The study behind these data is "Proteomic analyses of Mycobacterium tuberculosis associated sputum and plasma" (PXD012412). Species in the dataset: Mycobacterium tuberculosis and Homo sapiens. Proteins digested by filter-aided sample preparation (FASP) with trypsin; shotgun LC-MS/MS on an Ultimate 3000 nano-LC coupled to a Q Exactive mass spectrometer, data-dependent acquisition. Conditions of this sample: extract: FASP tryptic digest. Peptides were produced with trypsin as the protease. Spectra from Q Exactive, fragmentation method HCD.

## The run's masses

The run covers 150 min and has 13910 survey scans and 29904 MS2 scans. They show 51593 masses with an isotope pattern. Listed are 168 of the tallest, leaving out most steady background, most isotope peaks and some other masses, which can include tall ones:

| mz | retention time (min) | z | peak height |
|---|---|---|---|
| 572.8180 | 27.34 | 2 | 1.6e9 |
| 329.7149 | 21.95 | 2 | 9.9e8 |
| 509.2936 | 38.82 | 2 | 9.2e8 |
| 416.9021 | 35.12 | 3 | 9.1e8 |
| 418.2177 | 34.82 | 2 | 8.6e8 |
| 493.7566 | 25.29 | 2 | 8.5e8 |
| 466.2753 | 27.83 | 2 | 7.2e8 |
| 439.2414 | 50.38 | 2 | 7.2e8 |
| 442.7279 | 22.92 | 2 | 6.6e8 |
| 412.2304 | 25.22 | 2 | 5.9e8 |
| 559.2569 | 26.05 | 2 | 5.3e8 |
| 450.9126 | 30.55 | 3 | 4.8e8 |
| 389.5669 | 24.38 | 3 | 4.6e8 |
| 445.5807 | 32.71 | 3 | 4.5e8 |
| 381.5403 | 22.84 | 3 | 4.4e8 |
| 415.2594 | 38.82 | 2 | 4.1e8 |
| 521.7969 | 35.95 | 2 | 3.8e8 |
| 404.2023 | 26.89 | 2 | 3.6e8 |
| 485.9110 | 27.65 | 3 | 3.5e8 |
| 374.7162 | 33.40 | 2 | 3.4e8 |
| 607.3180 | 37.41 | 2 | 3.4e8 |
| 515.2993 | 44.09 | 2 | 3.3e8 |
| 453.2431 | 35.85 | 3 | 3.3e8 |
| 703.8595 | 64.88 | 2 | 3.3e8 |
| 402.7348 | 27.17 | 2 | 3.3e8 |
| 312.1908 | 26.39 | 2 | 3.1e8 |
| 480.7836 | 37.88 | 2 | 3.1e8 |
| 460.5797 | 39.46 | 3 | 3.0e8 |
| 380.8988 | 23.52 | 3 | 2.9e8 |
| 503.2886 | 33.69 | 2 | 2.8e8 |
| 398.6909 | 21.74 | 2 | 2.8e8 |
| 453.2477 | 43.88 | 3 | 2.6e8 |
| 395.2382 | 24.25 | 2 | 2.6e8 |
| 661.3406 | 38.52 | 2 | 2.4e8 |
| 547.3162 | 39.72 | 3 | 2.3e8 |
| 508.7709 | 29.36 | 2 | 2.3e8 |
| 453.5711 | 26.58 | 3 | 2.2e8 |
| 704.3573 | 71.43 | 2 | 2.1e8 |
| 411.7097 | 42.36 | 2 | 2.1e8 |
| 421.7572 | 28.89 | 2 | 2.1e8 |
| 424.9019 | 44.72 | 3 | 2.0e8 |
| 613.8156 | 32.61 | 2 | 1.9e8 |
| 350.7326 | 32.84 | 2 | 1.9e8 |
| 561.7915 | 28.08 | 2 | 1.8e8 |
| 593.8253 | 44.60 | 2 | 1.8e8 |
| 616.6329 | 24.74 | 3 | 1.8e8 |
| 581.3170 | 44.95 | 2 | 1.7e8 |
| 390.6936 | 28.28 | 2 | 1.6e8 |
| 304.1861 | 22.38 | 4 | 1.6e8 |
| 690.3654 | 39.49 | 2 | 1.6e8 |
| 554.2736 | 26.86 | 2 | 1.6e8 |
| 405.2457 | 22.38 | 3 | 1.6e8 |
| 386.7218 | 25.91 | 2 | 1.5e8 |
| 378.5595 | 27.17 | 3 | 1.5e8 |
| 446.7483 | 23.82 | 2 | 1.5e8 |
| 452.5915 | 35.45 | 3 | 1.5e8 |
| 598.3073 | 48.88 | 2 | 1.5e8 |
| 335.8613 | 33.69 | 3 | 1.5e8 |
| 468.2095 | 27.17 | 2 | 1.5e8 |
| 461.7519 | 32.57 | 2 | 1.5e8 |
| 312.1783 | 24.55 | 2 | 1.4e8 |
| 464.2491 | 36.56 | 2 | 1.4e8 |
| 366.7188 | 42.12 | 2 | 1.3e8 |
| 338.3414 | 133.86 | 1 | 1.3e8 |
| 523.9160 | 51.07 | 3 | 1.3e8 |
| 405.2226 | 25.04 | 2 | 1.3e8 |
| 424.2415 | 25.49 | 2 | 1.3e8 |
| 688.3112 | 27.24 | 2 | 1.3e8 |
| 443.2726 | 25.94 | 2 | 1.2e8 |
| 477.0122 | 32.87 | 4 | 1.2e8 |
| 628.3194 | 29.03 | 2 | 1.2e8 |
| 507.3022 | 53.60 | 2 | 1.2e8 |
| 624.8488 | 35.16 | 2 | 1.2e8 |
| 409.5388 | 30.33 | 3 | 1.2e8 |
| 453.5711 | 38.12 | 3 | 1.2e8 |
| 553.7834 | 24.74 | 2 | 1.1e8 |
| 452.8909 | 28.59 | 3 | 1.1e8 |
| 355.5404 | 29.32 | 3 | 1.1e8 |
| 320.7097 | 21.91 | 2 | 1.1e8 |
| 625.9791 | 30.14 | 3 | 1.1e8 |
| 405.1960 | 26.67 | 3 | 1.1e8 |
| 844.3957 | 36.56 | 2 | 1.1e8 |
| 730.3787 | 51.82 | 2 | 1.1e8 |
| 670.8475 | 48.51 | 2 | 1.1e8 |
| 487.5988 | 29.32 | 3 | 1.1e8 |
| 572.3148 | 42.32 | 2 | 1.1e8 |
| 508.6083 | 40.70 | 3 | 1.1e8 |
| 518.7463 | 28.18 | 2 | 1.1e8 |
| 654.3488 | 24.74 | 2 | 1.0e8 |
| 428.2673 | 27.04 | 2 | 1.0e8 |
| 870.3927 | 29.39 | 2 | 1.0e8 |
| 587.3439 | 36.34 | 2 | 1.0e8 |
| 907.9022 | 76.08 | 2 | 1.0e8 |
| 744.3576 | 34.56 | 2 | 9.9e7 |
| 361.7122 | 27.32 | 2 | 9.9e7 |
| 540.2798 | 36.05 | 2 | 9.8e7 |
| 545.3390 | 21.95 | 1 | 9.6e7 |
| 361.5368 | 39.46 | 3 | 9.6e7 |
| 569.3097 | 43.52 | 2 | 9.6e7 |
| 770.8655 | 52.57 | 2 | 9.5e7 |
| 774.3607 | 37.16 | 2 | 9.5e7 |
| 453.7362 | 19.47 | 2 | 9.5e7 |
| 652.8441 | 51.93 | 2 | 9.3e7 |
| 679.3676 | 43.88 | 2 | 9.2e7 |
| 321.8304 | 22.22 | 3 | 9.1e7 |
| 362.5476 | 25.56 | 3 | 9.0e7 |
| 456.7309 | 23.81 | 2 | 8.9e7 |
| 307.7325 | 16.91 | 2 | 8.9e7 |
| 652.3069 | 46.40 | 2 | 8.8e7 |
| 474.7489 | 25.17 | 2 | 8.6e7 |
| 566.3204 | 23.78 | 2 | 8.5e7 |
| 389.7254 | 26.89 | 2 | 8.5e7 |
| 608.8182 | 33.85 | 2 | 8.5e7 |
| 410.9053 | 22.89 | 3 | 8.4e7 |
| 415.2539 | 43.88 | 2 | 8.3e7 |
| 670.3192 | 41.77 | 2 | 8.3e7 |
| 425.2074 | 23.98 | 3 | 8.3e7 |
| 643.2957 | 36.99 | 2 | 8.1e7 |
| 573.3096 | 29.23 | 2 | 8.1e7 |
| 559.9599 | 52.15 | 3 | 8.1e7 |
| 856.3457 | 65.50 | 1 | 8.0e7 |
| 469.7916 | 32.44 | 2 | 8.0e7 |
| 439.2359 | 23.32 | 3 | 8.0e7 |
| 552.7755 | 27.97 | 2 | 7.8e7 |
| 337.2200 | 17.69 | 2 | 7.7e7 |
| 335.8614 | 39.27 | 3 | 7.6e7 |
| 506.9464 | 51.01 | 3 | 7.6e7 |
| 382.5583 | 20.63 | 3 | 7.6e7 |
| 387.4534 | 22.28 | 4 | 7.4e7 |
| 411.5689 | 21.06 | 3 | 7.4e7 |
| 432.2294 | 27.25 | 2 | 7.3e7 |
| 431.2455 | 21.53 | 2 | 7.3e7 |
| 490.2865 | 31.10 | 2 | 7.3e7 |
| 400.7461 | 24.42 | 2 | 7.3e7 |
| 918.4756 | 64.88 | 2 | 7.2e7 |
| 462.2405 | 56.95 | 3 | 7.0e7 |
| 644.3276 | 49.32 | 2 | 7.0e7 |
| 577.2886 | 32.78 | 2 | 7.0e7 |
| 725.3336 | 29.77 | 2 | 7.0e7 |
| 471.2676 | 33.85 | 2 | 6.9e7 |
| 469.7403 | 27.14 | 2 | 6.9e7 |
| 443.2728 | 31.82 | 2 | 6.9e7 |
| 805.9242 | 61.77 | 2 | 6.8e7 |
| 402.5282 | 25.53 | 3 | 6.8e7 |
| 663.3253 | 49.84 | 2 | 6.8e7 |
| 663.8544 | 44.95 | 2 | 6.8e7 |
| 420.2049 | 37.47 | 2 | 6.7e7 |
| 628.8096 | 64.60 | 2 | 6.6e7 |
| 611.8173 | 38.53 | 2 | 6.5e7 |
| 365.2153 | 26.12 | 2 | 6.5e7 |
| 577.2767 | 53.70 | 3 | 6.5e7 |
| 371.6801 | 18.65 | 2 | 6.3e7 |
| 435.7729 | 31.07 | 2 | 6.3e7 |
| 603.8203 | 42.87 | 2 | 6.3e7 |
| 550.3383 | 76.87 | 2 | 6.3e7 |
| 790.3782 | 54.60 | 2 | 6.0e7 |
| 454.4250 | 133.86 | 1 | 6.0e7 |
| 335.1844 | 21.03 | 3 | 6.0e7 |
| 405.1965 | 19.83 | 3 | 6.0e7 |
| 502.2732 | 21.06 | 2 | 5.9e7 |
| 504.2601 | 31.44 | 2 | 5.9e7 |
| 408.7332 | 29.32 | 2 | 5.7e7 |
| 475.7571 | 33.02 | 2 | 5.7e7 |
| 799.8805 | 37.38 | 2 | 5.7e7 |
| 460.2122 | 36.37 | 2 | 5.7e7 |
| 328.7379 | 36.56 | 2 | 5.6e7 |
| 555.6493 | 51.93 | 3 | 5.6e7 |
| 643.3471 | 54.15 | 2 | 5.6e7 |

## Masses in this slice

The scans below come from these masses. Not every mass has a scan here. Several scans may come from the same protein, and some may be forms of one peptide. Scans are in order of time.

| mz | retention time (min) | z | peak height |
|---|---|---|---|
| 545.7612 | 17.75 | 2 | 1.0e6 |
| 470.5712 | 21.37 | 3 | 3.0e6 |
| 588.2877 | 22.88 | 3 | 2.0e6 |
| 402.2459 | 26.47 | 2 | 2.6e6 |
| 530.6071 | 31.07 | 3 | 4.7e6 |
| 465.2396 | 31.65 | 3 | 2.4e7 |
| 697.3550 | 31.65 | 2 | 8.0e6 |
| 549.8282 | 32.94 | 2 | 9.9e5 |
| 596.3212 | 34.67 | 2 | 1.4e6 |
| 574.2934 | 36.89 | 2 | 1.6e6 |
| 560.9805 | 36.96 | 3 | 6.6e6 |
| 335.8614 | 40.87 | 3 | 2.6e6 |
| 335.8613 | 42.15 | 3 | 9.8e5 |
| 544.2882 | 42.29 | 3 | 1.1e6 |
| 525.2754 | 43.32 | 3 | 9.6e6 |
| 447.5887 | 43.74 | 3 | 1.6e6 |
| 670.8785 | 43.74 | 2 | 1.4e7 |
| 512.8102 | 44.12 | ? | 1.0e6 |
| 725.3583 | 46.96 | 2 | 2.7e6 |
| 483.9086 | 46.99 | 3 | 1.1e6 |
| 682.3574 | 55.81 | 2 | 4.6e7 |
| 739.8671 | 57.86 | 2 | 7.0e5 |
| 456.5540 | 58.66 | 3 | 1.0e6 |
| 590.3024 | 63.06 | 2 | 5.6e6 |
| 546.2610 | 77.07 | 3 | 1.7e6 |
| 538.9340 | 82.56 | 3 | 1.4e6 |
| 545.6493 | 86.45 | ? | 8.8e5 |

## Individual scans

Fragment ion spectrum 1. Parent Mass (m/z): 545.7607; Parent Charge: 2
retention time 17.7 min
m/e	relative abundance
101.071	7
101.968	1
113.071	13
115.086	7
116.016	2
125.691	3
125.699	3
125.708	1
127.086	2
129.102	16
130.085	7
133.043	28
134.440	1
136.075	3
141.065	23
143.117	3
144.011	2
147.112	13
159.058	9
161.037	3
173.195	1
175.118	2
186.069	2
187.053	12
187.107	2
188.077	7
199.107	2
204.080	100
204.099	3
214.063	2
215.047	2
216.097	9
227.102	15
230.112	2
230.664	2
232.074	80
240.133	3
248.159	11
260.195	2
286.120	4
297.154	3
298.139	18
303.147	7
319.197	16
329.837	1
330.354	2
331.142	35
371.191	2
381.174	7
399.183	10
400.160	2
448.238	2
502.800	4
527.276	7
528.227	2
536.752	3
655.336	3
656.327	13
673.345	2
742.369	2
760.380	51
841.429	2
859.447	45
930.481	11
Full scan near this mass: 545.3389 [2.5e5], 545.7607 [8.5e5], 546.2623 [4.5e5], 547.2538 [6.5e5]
Peptide: C(cam)AVSQPEATK
Probability: 99%
Peak labels:
immonium Q: 101.071
y1-H2O: 129.102
y1-NH3: 130.085
a1: 133.043
y1: 147.112
int. VS: 187.107
int. PE-CO: 199.107
a2: 204.080
b2-H2O: 214.063
int. SQ: 216.097
int. PE: 227.102
b2: 232.074
y2: 248.159
int. PEA: 298.139
a3: 303.147
y3: 319.197
b3: 331.142
int. PEAT: 399.183
b4-H2O: 400.160
y4: 448.238
y5-H2O: 527.276
parent-H2O²⁺: 536.752
y6-H2O: 655.336
y6-NH3: 656.327
y6: 673.345
y7-H2O: 742.369
y7: 760.380
y8-H2O: 841.429
y8: 859.447
y9: 930.481

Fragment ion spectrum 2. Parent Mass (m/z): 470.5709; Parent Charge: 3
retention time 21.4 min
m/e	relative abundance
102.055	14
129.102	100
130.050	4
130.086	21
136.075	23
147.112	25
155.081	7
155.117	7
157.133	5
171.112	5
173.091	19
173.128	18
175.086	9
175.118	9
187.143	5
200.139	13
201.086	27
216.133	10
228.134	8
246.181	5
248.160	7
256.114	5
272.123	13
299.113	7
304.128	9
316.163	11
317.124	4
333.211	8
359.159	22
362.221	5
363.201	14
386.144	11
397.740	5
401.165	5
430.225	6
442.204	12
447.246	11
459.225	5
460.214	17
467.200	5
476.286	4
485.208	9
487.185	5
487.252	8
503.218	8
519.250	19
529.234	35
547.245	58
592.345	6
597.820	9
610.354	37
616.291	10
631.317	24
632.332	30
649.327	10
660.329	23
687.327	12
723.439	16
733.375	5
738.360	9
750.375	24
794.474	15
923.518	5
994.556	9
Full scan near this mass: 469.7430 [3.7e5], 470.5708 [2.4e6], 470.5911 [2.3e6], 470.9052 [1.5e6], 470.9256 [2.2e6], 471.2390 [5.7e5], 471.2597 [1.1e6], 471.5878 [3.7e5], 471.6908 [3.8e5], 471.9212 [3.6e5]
Peptide: RSDTSLTW(ox)NSVK
Probability: 75%
Peak labels:
y1-H2O: 129.102
y1-NH3: 130.086
y1: 147.112
y2: 246.181
y5-H2O²⁺: 316.163
y3: 333.211
y4-NH3: 430.225
b4-H2O: 442.204
b4: 460.214
a5: 519.250
b5-H2O: 529.234
b5: 547.245
y5-H2O: 631.317
a6: 632.332
y5: 649.327
b6: 660.329
y6: 750.375

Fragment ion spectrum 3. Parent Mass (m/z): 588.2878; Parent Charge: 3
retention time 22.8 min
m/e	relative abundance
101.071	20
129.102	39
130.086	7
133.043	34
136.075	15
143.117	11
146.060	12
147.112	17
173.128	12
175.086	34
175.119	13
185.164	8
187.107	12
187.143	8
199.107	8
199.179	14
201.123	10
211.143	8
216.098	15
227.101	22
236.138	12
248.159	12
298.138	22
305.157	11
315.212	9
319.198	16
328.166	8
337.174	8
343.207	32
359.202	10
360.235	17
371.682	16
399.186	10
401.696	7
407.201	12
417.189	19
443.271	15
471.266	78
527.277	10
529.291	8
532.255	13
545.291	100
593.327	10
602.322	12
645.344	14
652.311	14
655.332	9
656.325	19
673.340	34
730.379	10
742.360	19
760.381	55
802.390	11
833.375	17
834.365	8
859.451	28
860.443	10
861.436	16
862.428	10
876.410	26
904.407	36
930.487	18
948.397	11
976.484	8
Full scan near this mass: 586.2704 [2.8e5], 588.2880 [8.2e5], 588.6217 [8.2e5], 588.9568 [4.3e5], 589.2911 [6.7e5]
Against scan 1, this peptide measures about 672.33 Da heavier. The peaks in common include that scan's y1, y2, y3, y7, y8 and y9. Moved by the same mass: that scan's b2 to 904.407 (b7 here).
Peptide: RSVQW(ox)C(cam)AVSQPEATK
Probability: 90%
Peak labels:
immonium Q: 101.071
y1-H2O: 129.102
y1-NH3: 130.086
immonium C(cam): 133.043
y1: 147.112
int. SV: 187.107
int. PE-CO: 199.107
int. SQ: 216.098
int. PE: 227.101
b4²⁺: 236.138
y2: 248.159
int. PEA: 298.138
a3: 315.212
y3: 319.198
b5-H2O²⁺: 328.166
b5²⁺: 337.174
b3: 343.207
int. PEAT: 399.186
b6²⁺: 417.189
a4: 443.271
b4: 471.266
y5-H2O: 527.277
y5: 545.291
a5: 645.344
b5-H2O: 655.332
b5: 673.340
y7: 760.381
b6: 833.375
y8: 859.451
a7: 876.410
b7: 904.407
y9: 930.487

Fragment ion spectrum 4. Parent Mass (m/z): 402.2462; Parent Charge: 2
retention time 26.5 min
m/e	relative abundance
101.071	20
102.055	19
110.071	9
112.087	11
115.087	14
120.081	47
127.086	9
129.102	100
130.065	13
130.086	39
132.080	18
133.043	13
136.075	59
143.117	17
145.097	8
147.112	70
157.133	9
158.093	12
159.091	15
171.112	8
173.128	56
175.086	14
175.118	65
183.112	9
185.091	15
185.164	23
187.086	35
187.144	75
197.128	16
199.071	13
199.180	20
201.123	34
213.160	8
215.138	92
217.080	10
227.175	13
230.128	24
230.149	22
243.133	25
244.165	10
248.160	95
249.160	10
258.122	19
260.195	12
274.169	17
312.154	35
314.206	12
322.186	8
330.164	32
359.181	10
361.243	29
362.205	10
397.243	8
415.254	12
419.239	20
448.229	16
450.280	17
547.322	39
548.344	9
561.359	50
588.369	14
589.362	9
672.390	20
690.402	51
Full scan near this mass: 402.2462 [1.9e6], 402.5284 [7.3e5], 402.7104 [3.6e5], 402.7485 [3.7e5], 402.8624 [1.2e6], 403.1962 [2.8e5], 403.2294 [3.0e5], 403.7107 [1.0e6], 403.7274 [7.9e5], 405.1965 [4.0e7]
Peptide: IESLITK
Probability: 98%
Peak labels:
immonium E: 102.055
y1-H2O: 129.102
y1-NH3: 130.086
y1: 147.112
a2: 215.138
y2-H2O: 230.149
b2: 243.133
y2: 248.160
b3-H2O: 312.154
int. SLI: 314.206
b3: 330.164
y3: 361.243
int. SLIT: 415.254
y5: 561.359
y6-H2O: 672.390
y6: 690.402

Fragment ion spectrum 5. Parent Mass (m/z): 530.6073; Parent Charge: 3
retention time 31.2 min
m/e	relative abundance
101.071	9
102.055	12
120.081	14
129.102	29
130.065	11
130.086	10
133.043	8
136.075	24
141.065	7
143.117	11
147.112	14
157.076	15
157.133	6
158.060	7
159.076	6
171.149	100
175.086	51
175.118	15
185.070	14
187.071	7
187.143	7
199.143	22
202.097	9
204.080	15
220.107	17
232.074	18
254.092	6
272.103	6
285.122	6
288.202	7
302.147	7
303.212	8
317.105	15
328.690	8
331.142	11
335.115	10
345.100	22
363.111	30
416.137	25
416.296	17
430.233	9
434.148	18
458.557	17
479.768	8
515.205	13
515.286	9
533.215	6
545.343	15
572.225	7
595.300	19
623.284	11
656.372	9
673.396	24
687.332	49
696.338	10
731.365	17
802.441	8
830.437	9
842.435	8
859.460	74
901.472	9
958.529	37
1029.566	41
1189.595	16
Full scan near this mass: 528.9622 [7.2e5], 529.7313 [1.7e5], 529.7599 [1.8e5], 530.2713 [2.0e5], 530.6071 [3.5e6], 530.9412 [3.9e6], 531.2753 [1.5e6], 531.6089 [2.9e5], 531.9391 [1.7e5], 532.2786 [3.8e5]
Peptide: VVW(ox)C(cam)AVGEQELRK
Probability: 90%
Peak labels:
immonium Q: 101.071
immonium E: 102.055
y1-H2O: 129.102
y1-NH3: 130.086
immonium C(cam): 133.043
y1: 147.112
int. GE-CO: 159.076
a2: 171.149
int. GE: 187.071
b2: 199.143
int. C(cam)A-CO: 204.080
int. C(cam)A: 232.074
int. VW(ox): 302.147
y2: 303.212
y5-NH3²⁺: 328.690
int. C(cam)AV: 331.142
int. W(ox)C(cam)-CO: 335.115
int. W(ox)C(cam): 363.111
y3: 416.296
y7²⁺: 430.233
int. W(ox)C(cam)A: 434.148
y8²⁺: 479.768
y9²⁺: 515.286
int. VW(ox)C(cam)A: 533.215
y4: 545.343
y10²⁺: 595.300
y5-NH3: 656.372
y5: 673.396
y11-H2O²⁺: 687.332
y11²⁺: 696.338
y6: 802.441
y7-NH3: 842.435
y7: 859.460
y8: 958.529
y9: 1029.566
y10: 1189.595

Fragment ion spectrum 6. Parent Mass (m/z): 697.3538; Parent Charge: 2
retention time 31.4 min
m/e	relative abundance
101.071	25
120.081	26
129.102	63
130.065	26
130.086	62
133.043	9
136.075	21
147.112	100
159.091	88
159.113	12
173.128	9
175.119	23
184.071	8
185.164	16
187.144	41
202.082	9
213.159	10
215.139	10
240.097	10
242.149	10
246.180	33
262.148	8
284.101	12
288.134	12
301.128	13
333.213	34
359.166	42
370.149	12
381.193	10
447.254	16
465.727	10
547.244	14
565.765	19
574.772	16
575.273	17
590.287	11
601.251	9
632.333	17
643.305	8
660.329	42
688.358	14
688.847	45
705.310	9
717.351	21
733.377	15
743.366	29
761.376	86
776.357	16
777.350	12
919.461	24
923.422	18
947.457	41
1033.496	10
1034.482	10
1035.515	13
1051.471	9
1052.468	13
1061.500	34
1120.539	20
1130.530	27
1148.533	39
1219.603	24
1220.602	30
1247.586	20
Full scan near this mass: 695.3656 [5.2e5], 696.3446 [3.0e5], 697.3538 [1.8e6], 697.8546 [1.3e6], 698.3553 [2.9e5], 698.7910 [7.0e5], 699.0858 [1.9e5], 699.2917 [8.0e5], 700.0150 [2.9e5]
Peptide: RSDTSLTWNSVK
Probability: 99%
Peak labels:
y1-H2O: 129.102
y1-NH3: 130.086
y1: 147.112
immonium W: 159.091
int. NS-H2O: 184.071
int. LT-CO: 187.144
int. NS: 202.082
int. LT: 215.139
y2: 246.180
int. TW: 288.134
int. WN: 301.128
y3: 333.213
b3: 359.166
b7²⁺: 381.193
y4: 447.254
b5: 547.244
b10-H2O²⁺: 565.765
b10²⁺: 574.772
b10²⁺ M+1: 575.273
a6: 632.333
b6-NH3: 643.305
b6: 660.329
parent-NH3²⁺: 688.847
y6-NH3: 717.351
a7: 733.377
b7-H2O: 743.366
b7: 761.376
a8: 919.461
b8: 947.457
a9: 1033.496
b9: 1061.500
a10: 1120.539
b10-H2O: 1130.530
b10: 1148.533
y11-H2O: 1219.603
y11-H2O M+1: 1220.602
b11: 1247.586

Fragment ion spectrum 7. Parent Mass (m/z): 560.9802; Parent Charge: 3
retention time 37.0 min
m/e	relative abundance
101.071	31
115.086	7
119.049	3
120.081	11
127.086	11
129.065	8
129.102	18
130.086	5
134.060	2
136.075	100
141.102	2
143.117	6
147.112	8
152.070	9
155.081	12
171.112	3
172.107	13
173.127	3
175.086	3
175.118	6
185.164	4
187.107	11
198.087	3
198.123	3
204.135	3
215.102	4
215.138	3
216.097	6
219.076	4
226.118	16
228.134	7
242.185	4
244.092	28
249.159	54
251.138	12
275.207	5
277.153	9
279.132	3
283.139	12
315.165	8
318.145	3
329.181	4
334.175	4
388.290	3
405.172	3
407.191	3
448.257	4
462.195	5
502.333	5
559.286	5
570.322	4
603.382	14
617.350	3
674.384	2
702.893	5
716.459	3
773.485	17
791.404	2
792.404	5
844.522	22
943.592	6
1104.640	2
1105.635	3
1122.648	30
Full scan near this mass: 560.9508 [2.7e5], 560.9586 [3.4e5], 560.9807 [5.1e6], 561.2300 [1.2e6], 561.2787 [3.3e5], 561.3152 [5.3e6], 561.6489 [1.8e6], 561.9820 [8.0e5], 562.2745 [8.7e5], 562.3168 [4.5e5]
Peptide: no peptide assigned

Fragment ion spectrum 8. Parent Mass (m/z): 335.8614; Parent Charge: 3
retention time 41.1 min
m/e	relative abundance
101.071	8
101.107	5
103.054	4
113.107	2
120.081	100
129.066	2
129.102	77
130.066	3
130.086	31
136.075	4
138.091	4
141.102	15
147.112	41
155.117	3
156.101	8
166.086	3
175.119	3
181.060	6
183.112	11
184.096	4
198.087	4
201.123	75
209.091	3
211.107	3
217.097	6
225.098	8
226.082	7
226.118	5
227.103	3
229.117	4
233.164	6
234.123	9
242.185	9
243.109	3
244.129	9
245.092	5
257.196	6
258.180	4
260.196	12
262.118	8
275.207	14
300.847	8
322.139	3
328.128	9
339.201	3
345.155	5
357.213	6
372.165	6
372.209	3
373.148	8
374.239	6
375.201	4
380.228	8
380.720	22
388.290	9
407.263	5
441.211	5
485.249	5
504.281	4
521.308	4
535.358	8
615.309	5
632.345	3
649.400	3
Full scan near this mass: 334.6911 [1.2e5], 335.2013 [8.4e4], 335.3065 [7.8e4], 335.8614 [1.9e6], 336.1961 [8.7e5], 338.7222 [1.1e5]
Peptide: KDLQNFLK
Probability: 90%
Peak labels:
immonium Q: 101.071
a1: 101.107
immonium F: 120.081
y1-H2O: 129.102
y1-NH3: 130.086
y1: 147.112
b2-H2O: 226.118
b2-NH3: 227.103
y2-H2O: 242.185
b2: 244.129
y2: 260.196
b3-H2O: 339.201
b3: 357.213
int. NFL: 375.201
y3: 407.263
y4-NH3: 504.281
y4: 521.308

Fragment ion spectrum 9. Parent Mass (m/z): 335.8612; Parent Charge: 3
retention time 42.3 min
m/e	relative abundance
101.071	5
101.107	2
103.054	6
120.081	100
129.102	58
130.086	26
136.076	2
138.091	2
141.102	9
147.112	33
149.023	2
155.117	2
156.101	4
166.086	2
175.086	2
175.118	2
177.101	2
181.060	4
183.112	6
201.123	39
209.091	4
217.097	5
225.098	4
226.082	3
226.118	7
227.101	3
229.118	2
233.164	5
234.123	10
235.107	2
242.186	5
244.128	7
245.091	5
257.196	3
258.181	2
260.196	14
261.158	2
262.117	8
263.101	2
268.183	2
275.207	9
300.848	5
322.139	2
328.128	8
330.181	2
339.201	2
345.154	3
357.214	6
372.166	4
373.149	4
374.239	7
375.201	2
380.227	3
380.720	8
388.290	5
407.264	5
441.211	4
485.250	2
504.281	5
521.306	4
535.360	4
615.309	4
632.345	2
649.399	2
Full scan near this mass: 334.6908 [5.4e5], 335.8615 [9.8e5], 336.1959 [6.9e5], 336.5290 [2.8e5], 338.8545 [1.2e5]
Same precursor as scan 8. The peaks in common include scan 8's b2, b3, y1, y2, y3 and y4.
Peptide: KDLQNFLK
Probability: 90%
Peak labels:
immonium Q: 101.071
a1: 101.107
immonium F: 120.081
y1-H2O: 129.102
y1-NH3: 130.086
y1: 147.112
int. DL-CO: 201.123
b2-H2O: 226.118
b2-NH3: 227.101
int. DL: 229.118
int. NF-CO: 234.123
y2-H2O: 242.186
b2: 244.128
y2: 260.196
y4²⁺: 261.158
int. NF: 262.117
b3-H2O: 339.201
b3: 357.214
int. NFL: 375.201
y3: 407.264
y4-NH3: 504.281
y4: 521.306

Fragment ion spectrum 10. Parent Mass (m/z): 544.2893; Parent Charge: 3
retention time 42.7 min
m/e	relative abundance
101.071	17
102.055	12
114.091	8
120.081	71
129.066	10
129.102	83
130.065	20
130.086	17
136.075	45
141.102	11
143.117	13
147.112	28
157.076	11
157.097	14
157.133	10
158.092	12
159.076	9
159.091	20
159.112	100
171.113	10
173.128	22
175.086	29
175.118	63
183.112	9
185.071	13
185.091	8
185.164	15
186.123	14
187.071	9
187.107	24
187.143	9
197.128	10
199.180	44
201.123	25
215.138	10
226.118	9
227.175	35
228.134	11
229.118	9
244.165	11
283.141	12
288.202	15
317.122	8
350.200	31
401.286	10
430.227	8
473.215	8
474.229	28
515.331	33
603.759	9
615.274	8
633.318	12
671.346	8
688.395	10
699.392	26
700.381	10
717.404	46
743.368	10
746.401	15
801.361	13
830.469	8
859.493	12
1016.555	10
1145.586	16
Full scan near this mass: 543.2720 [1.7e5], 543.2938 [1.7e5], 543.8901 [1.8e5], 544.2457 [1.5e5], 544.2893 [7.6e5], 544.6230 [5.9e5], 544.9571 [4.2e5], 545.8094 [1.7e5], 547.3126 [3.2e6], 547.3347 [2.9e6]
Peptide: SVNGKEDAIW(ox)NLLR
Probability: 90%
Peak labels:
immonium E: 102.055
y1-NH3: 158.092
immonium W: 159.091
a2: 159.112
y1: 175.118
b2: 187.107
b3-H2O: 283.141
y2: 288.202
y3: 401.286
y4: 515.331
y5-NH3: 700.381
y5: 717.404
b8: 801.361
y8: 1016.555
y9: 1145.586

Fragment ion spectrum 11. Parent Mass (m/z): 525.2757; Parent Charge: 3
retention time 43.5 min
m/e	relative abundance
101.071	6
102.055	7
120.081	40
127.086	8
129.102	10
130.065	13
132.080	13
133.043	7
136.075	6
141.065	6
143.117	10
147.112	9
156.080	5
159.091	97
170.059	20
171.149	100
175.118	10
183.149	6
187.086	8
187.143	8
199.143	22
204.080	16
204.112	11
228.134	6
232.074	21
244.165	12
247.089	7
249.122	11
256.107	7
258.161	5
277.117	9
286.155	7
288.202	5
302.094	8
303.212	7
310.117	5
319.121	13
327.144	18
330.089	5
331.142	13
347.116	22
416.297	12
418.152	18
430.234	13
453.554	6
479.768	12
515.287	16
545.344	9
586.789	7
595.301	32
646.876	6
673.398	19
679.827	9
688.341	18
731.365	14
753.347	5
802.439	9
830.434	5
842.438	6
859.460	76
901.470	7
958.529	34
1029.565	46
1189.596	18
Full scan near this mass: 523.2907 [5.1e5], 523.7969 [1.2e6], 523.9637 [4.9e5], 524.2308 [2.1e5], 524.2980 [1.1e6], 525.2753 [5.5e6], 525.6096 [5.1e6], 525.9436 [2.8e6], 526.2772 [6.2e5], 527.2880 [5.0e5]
Against scan 5, this peptide measures about 15.99 Da lighter. Recurring here: scan 5's y7, y7²⁺, y8, y8²⁺, y9, y9²⁺, y10 and y10²⁺. Moved by the same mass, divided by the ion's charge: that scan's y11²⁺ to 688.341.
Peptide: VVWC(cam)AVGEQELRK
Probability: 99%
Peak labels:
immonium Q: 101.071
immonium E: 102.055
y1-H2O: 129.102
immonium C(cam): 133.043
y1: 147.112
immonium W: 159.091
a2: 171.149
b2: 199.143
int. C(cam)A-CO: 204.080
int. AVG: 228.134
int. C(cam)A: 232.074
int. VW-CO: 258.161
int. VW: 286.155
y2: 303.212
int. WC(cam)-CO: 319.121
int. C(cam)AV: 331.142
int. WC(cam): 347.116
y3: 416.297
int. WC(cam)A: 418.152
y7²⁺: 430.234
y8²⁺: 479.768
y9²⁺: 515.287
y4: 545.344
y10-NH3²⁺: 586.789
y10²⁺: 595.301
y5: 673.398
y11-NH3²⁺: 679.827
y11²⁺: 688.341
y6: 802.439
y7-NH3: 842.438
y7: 859.460
y8: 958.529
y9: 1029.565
y10: 1189.596

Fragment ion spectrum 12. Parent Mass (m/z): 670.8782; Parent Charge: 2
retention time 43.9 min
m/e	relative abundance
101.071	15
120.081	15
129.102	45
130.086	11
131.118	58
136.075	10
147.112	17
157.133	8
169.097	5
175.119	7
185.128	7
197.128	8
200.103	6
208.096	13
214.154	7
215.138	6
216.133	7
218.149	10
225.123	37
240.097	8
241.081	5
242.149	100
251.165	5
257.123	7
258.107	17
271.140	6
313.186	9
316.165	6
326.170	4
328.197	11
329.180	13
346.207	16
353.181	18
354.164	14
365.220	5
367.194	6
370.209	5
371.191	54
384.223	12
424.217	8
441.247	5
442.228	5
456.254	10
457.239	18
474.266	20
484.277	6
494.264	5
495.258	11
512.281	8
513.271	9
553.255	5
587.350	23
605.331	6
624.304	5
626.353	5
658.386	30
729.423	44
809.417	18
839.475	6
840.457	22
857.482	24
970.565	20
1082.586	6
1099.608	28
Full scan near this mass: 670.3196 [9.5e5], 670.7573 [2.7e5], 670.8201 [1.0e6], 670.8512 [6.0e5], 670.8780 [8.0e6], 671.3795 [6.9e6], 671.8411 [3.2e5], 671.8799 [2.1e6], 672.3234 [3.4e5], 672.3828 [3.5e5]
Peptide: LQELQAALQQAK
Probability: 99%
Peak labels:
immonium Q: 101.071
y1-H2O: 129.102
y1-NH3: 130.086
y1: 147.112
int. AL-CO: 157.133
int. AL: 185.128
int. QA: 200.103
a2: 214.154
y2: 218.149
b2-NH3: 225.123
int. QE-H2O: 240.097
b2: 242.149
int. QQ: 257.123
int. QE: 258.107
int. QAA: 271.140
int. LQA: 313.186
y3-H2O: 328.197
y3-NH3: 329.180
y3: 346.207
b3-H2O: 353.181
b3-NH3: 354.164
int. LQQ: 370.209
b3: 371.191
int. LQAA: 384.223
int. ALQQ: 441.247
int. ELQA: 442.228
y4-H2O: 456.254
y4-NH3: 457.239
y4: 474.266
b4: 484.277
y5: 587.350
y11-H2O²⁺: 605.331
y6: 658.386
y7: 729.423
y8-NH3: 840.457
y8: 857.482
y9: 970.565
y10-NH3: 1082.586
y10: 1099.608

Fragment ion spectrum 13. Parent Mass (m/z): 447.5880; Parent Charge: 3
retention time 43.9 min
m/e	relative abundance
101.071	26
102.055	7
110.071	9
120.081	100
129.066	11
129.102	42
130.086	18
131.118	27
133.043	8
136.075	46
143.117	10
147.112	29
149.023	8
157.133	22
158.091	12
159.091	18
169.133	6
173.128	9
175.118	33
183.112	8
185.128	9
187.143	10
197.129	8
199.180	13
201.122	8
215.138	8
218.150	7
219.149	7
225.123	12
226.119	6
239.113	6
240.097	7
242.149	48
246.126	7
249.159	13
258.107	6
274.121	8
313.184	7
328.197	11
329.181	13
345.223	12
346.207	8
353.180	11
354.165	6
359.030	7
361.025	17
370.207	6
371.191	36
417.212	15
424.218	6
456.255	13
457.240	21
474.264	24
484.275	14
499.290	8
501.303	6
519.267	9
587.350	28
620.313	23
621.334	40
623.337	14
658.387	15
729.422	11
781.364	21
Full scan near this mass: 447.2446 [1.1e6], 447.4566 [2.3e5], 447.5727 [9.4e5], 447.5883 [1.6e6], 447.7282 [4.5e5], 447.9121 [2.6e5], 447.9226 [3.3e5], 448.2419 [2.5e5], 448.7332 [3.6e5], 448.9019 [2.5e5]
Same neutral mass as scan 12, at another charge and at about the same time. Shared peaks include scan 12's b4, y1, y2, y3, y4, y5, y6 and y7.
Peptide: LQELQAALQQAK
Probability: 99%
Peak labels:
immonium Q: 101.071
immonium E: 102.055
y1-H2O: 129.102
y1-NH3: 130.086
y1: 147.112
y2-NH3: 201.122
y2: 218.150
b2-NH3: 225.123
b2: 242.149
int. LQA: 313.184
y3-H2O: 328.197
y3-NH3: 329.181
y3: 346.207
b3-H2O: 353.180
b3-NH3: 354.165
int. LQQ: 370.207
b3: 371.191
y4-H2O: 456.255
y4-NH3: 457.240
y4: 474.264
b4: 484.275
y5: 587.350
y6: 658.387
y7: 729.422

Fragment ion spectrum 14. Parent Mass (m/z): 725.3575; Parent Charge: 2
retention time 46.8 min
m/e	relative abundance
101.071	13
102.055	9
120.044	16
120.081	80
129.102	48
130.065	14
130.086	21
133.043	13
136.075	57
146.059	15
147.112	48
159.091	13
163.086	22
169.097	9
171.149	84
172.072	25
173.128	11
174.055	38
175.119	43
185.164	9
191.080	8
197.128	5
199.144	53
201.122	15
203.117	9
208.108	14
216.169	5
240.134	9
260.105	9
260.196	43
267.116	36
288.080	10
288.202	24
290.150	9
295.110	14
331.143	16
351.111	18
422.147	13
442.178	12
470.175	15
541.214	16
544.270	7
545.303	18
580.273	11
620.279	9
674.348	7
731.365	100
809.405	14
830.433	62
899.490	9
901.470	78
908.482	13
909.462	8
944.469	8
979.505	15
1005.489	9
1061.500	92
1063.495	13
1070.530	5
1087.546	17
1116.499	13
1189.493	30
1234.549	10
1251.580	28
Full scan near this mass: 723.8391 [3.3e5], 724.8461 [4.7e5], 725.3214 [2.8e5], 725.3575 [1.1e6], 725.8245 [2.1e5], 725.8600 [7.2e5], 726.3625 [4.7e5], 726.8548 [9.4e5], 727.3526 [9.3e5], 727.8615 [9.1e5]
Peptide: VVW(kyn)C(cam)AVGEQELR
Probability: 90%
Peak labels:
immonium Q: 101.071
immonium E: 102.055
immonium C(cam): 133.043
immonium W: 159.091
a2: 171.149
y1: 175.119
b2: 199.144
y2: 288.202
int. VW(kyn): 290.150
int. C(cam)AV: 331.143
int. W(kyn)C(cam): 351.111
int. W(kyn)C(cam)A: 422.147
y4: 545.303
b5: 620.279
y5: 674.348
y6: 731.365
y7: 830.433
y8: 901.470
y9: 1061.500
y10-NH3: 1234.549
y10: 1251.580

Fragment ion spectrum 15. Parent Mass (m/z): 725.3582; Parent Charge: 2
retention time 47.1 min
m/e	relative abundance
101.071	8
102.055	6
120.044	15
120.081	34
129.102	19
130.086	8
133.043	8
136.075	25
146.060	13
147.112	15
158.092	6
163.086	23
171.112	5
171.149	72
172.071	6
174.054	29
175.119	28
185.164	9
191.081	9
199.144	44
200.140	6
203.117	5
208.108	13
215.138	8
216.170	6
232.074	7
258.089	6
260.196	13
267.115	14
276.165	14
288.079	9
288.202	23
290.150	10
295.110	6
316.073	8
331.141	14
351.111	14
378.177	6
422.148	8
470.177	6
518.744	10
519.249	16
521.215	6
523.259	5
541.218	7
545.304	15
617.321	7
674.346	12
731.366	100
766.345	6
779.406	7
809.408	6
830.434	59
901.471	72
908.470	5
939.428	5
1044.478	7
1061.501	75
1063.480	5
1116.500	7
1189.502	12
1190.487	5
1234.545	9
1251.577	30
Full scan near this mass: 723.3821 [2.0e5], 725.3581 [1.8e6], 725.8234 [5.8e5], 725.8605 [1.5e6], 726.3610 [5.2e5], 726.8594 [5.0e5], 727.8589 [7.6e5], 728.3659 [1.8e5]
The same precursor as scan 14 and at about the same time. Recurring here: that scan's y2, y4, y5, y6, y7, y8, y9 and y10.
Peptide: VVW(kyn)C(cam)AVGEQELR
Probability: 90%
Peak labels:
immonium Q: 101.071
immonium E: 102.055
immonium C(cam): 133.043
y1-NH3: 158.092
int. AV: 171.112
a2: 171.149
y1: 175.119
b2: 199.144
int. C(cam)A: 232.074
y2: 288.202
int. VW(kyn): 290.150
int. C(cam)AV: 331.141
int. W(kyn)C(cam): 351.111
int. W(kyn)C(cam)A: 422.148
int. VW(kyn)C(cam)A: 521.215
y4: 545.304
y5: 674.346
y6: 731.366
y7: 830.434
y8: 901.471
y9-NH3: 1044.478
y9: 1061.501
y10-NH3: 1234.545
y10: 1251.577

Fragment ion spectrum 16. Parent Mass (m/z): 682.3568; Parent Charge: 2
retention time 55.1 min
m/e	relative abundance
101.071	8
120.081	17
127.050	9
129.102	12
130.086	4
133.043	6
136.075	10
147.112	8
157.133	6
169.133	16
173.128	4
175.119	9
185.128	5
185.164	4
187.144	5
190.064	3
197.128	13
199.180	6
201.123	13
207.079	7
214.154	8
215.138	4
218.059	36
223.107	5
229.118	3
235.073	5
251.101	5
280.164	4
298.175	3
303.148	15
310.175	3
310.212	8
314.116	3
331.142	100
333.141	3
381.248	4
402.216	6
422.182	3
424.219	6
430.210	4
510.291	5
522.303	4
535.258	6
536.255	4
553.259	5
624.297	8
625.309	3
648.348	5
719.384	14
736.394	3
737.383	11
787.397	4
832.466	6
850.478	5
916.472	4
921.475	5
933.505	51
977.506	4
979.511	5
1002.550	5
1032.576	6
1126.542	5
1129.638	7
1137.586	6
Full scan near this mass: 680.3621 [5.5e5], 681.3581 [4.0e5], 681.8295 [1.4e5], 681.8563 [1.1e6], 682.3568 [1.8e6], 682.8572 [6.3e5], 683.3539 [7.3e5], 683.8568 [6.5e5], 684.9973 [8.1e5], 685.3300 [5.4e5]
Peptide: M(ox)SPVTIALISC(cam)R
Probability: 99%
Peak labels:
immonium C(cam): 133.043
y1: 175.119
a2: 207.079
b2: 235.073
int. PVT-H2O: 280.164
int. PVT: 298.175
b3-H2O: 314.116
y3: 422.182
y4: 535.258
y5: 648.348
y6: 719.384
y7: 832.466
y8-NH3: 916.472
y8: 933.505
y9: 1032.576
y10: 1129.638

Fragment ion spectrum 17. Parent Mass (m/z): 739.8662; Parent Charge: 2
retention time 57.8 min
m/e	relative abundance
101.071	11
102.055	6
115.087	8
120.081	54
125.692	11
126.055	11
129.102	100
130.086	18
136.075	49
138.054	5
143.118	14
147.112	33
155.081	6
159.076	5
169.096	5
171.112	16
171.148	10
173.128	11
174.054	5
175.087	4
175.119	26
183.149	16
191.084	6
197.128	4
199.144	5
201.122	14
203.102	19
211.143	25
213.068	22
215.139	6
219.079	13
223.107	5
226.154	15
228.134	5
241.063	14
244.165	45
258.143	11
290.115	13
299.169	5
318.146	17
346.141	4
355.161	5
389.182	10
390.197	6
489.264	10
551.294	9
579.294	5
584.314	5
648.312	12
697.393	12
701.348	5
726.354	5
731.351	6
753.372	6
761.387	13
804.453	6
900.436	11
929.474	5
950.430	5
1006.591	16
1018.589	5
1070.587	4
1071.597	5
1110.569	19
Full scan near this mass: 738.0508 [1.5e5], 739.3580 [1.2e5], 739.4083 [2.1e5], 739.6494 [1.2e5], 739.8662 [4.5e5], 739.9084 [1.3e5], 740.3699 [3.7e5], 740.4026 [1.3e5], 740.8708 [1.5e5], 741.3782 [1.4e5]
Peptide: C(pyrocam)PKPLFTYVNEK
Probability: 75%
Peak labels:
immonium E: 102.055
immonium F: 120.081
y1-H2O: 129.102
y1-NH3: 130.086
immonium Y: 136.075
y1: 147.112
a2: 213.068
b2: 241.063
y2-H2O: 258.143
y3: 390.197
y4: 489.264
a5: 551.294
b5: 579.294
b6: 726.354
parent-NH3²⁺: 731.351
y6: 753.372
y7: 900.436
y9: 1110.569

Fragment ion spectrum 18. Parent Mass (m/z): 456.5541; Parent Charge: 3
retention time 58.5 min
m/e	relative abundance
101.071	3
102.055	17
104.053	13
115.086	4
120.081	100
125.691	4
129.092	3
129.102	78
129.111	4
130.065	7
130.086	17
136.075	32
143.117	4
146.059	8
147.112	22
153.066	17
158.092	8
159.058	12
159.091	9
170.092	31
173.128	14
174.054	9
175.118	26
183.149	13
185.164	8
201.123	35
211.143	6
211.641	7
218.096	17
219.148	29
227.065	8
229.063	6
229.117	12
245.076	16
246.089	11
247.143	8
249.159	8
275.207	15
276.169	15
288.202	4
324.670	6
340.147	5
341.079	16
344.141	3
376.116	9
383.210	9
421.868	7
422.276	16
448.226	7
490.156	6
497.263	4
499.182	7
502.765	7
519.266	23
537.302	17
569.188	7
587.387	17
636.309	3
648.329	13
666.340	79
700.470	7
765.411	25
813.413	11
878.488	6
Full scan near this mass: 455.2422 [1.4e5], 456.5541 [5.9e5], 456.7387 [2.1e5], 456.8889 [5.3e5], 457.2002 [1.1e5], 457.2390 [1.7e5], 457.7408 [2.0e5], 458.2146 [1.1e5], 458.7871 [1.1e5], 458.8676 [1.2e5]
Peptide: NMEDLVEDFKK
Probability: 99%
Peak labels:
immonium E: 102.055
immonium M: 104.053
immonium F: 120.081
y1-H2O: 129.102
y1-NH3: 130.086
y1: 147.112
int. DL-CO: 201.123
y3²⁺: 211.641
a2: 218.096
int. ED-H2O: 227.065
b2-NH3: 229.063
int. DL: 229.117
int. ED: 245.076
b2: 246.089
y2: 275.207
int. FK: 276.169
y5-H2O²⁺: 324.670
int. VED: 344.141
int. MED: 376.116
y6²⁺: 383.210
y3: 422.276
b4: 490.156
y8²⁺: 497.263
y4: 537.302
y5-H2O: 648.329
y5: 666.340
y6: 765.411
y7: 878.488

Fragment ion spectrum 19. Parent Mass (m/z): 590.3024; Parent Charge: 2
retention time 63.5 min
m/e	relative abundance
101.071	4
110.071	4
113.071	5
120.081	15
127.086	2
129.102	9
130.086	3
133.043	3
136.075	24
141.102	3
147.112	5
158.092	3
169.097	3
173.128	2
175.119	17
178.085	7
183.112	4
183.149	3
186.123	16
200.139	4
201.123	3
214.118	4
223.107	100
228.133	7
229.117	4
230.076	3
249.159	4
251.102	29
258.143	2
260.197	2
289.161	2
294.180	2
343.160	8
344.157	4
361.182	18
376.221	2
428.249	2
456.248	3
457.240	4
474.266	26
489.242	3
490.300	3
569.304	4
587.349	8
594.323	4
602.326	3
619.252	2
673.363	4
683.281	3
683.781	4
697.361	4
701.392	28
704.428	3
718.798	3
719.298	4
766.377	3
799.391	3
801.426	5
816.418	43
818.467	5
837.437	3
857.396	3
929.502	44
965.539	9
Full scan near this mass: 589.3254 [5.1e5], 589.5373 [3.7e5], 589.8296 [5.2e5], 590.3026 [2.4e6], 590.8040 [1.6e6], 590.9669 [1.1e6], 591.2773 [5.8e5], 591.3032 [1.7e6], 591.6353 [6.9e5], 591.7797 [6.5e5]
Peptide: SYLDNILGER
Probability: 99%
Peak labels:
immonium Y: 136.075
y1-NH3: 158.092
y1: 175.119
int. NI-CO: 200.139
int. LD-CO: 201.123
a2: 223.107
int. NI: 228.133
int. LD: 229.117
int. DN: 230.076
b2: 251.102
y5²⁺: 294.180
int. LDN: 343.160
y3-NH3: 344.157
y3: 361.182
y4-NH3: 457.240
y4: 474.266
y5: 587.349
y6: 701.392
y7-NH3: 799.391
y7: 816.418
y8: 929.502

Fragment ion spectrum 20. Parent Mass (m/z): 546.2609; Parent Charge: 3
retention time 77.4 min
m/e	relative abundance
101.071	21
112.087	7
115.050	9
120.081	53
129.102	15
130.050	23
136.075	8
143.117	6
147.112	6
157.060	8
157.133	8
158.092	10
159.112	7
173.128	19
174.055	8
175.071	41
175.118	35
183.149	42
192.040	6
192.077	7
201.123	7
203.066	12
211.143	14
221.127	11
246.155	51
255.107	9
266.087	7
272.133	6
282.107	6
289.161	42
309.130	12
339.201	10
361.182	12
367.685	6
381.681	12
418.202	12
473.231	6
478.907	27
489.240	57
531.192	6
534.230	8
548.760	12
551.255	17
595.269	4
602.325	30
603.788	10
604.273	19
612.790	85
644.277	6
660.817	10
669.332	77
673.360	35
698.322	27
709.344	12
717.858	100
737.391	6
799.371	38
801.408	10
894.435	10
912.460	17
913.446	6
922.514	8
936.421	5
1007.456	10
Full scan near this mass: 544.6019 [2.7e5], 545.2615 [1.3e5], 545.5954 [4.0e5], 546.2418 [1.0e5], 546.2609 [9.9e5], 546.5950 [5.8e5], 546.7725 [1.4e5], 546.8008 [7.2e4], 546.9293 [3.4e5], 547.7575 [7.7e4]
Peptide: unassigned

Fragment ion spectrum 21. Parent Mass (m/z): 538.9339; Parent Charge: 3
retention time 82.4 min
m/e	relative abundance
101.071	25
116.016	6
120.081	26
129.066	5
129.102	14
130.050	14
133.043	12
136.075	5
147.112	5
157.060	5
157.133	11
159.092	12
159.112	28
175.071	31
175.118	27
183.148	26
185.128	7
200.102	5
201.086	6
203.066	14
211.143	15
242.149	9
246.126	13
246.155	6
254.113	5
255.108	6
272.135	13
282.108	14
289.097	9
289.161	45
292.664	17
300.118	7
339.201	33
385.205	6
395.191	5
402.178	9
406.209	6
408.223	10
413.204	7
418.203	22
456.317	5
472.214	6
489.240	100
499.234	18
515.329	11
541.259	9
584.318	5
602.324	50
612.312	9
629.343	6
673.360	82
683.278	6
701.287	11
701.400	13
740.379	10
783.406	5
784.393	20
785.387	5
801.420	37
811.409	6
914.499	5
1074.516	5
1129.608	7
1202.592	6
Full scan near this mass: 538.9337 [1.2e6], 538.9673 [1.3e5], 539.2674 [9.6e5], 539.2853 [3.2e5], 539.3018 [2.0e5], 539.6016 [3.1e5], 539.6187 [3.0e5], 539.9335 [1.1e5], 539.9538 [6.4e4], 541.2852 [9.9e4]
Peptide: DSPIQC(cam)IQAIAENR
Probability: 99%
Peak labels:
immonium Q: 101.071
immonium C(cam): 133.043
int. AI-CO: 157.133
a2: 175.071
y1: 175.118
int. PI-CO: 183.148
int. AI: 185.128
int. QA: 200.102
int. AE: 201.086
b2: 203.066
int. PI: 211.143
int. IQ: 242.149
y2-NH3: 272.135
b3-H2O: 282.108
int. QC(cam): 289.097
y2: 289.161
b3: 300.118
int. PIQ: 339.201
a4: 385.205
b4-H2O: 395.191
int. IQC(cam): 402.178
b4: 413.204
y3: 418.203
y4-NH3: 472.214
y4: 489.240
int. PIQC(cam): 499.234
b5: 541.259
y5-H2O: 584.318
y5: 602.324
int. PIQC(cam)I: 612.312
y6: 673.360
b6-H2O: 683.278
b6: 701.287
int. PIQC(cam)IQ: 740.379
y7-H2O: 783.406
y7-NH3: 784.393
y7: 801.420
y8: 914.499
y10: 1202.592

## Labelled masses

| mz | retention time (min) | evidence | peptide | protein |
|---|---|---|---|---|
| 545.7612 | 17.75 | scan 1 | C(cam)AVSQPEATK | LTF |
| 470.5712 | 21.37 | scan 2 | RSDTSLTW(ox)NSVK (uncertain) | LTF, if the peptide is right |
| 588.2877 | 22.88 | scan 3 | RSVQW(ox)C(cam)AVSQPEATK | LTF |
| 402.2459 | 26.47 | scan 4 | IESLITK | TMPRSS11D (or a close relative) |
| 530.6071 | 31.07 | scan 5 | VVW(ox)C(cam)AVGEQELRK | LTF |
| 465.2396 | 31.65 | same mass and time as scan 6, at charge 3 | RSDTSLTWNSVK | LTF |
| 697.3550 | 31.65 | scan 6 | RSDTSLTWNSVK | LTF |
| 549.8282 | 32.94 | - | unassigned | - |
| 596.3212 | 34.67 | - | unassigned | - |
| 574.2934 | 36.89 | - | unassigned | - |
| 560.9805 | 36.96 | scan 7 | unassigned | - |
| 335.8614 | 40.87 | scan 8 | KDLQNFLK | S100A9 |
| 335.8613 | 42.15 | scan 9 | KDLQNFLK | S100A9 |
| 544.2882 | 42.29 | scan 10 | SVNGKEDAIW(ox)NLLR | LTF |
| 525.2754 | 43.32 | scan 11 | VVWC(cam)AVGEQELRK | LTF |
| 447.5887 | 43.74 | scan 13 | LQELQAALQQAK | KRT3 (or a close relative), a contaminant |
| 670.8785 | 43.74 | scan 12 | LQELQAALQQAK | KRT3 (or a close relative), a contaminant |
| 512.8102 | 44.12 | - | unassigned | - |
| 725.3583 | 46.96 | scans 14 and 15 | VVW(kyn)C(cam)AVGEQELR | LTF |
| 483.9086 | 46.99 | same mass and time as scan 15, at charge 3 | VVW(kyn)C(cam)AVGEQELR | LTF |
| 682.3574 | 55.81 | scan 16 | M(ox)SPVTIALISC(cam)R | IL36A |
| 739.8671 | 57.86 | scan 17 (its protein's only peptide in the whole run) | C(pyrocam)PKPLFTYVNEK (uncertain) | ENDOU, if the peptide is right (rests on one peptide) |
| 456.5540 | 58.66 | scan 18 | NMEDLVEDFKK | KRT3 (or a close relative), a contaminant |
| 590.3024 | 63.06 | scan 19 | SYLDNILGER | KRT3 (or a close relative), a contaminant |
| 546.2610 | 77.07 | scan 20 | unassigned | - |
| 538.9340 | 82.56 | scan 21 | DSPIQC(cam)IQAIAENR | LTF |
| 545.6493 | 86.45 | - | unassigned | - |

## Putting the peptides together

- Scans 1, 3, 5, 6, 10, 11, 14, 15 and 21: 7 peptides of Lactotransferrin (LTF, P02788). These scans cover residues 23-37, 59-72, 278-291, 364-376 and 462-473 of its 710 residues. Scan 2 may belong here too.
- Scans 12, 13, 18 and 19: 3 peptides of Keratin, type II cytoskeletal 3 (KRT3, P12035), a common contaminant. These scans cover residues 260-269, 278-288 and 464-475 of its 628 residues.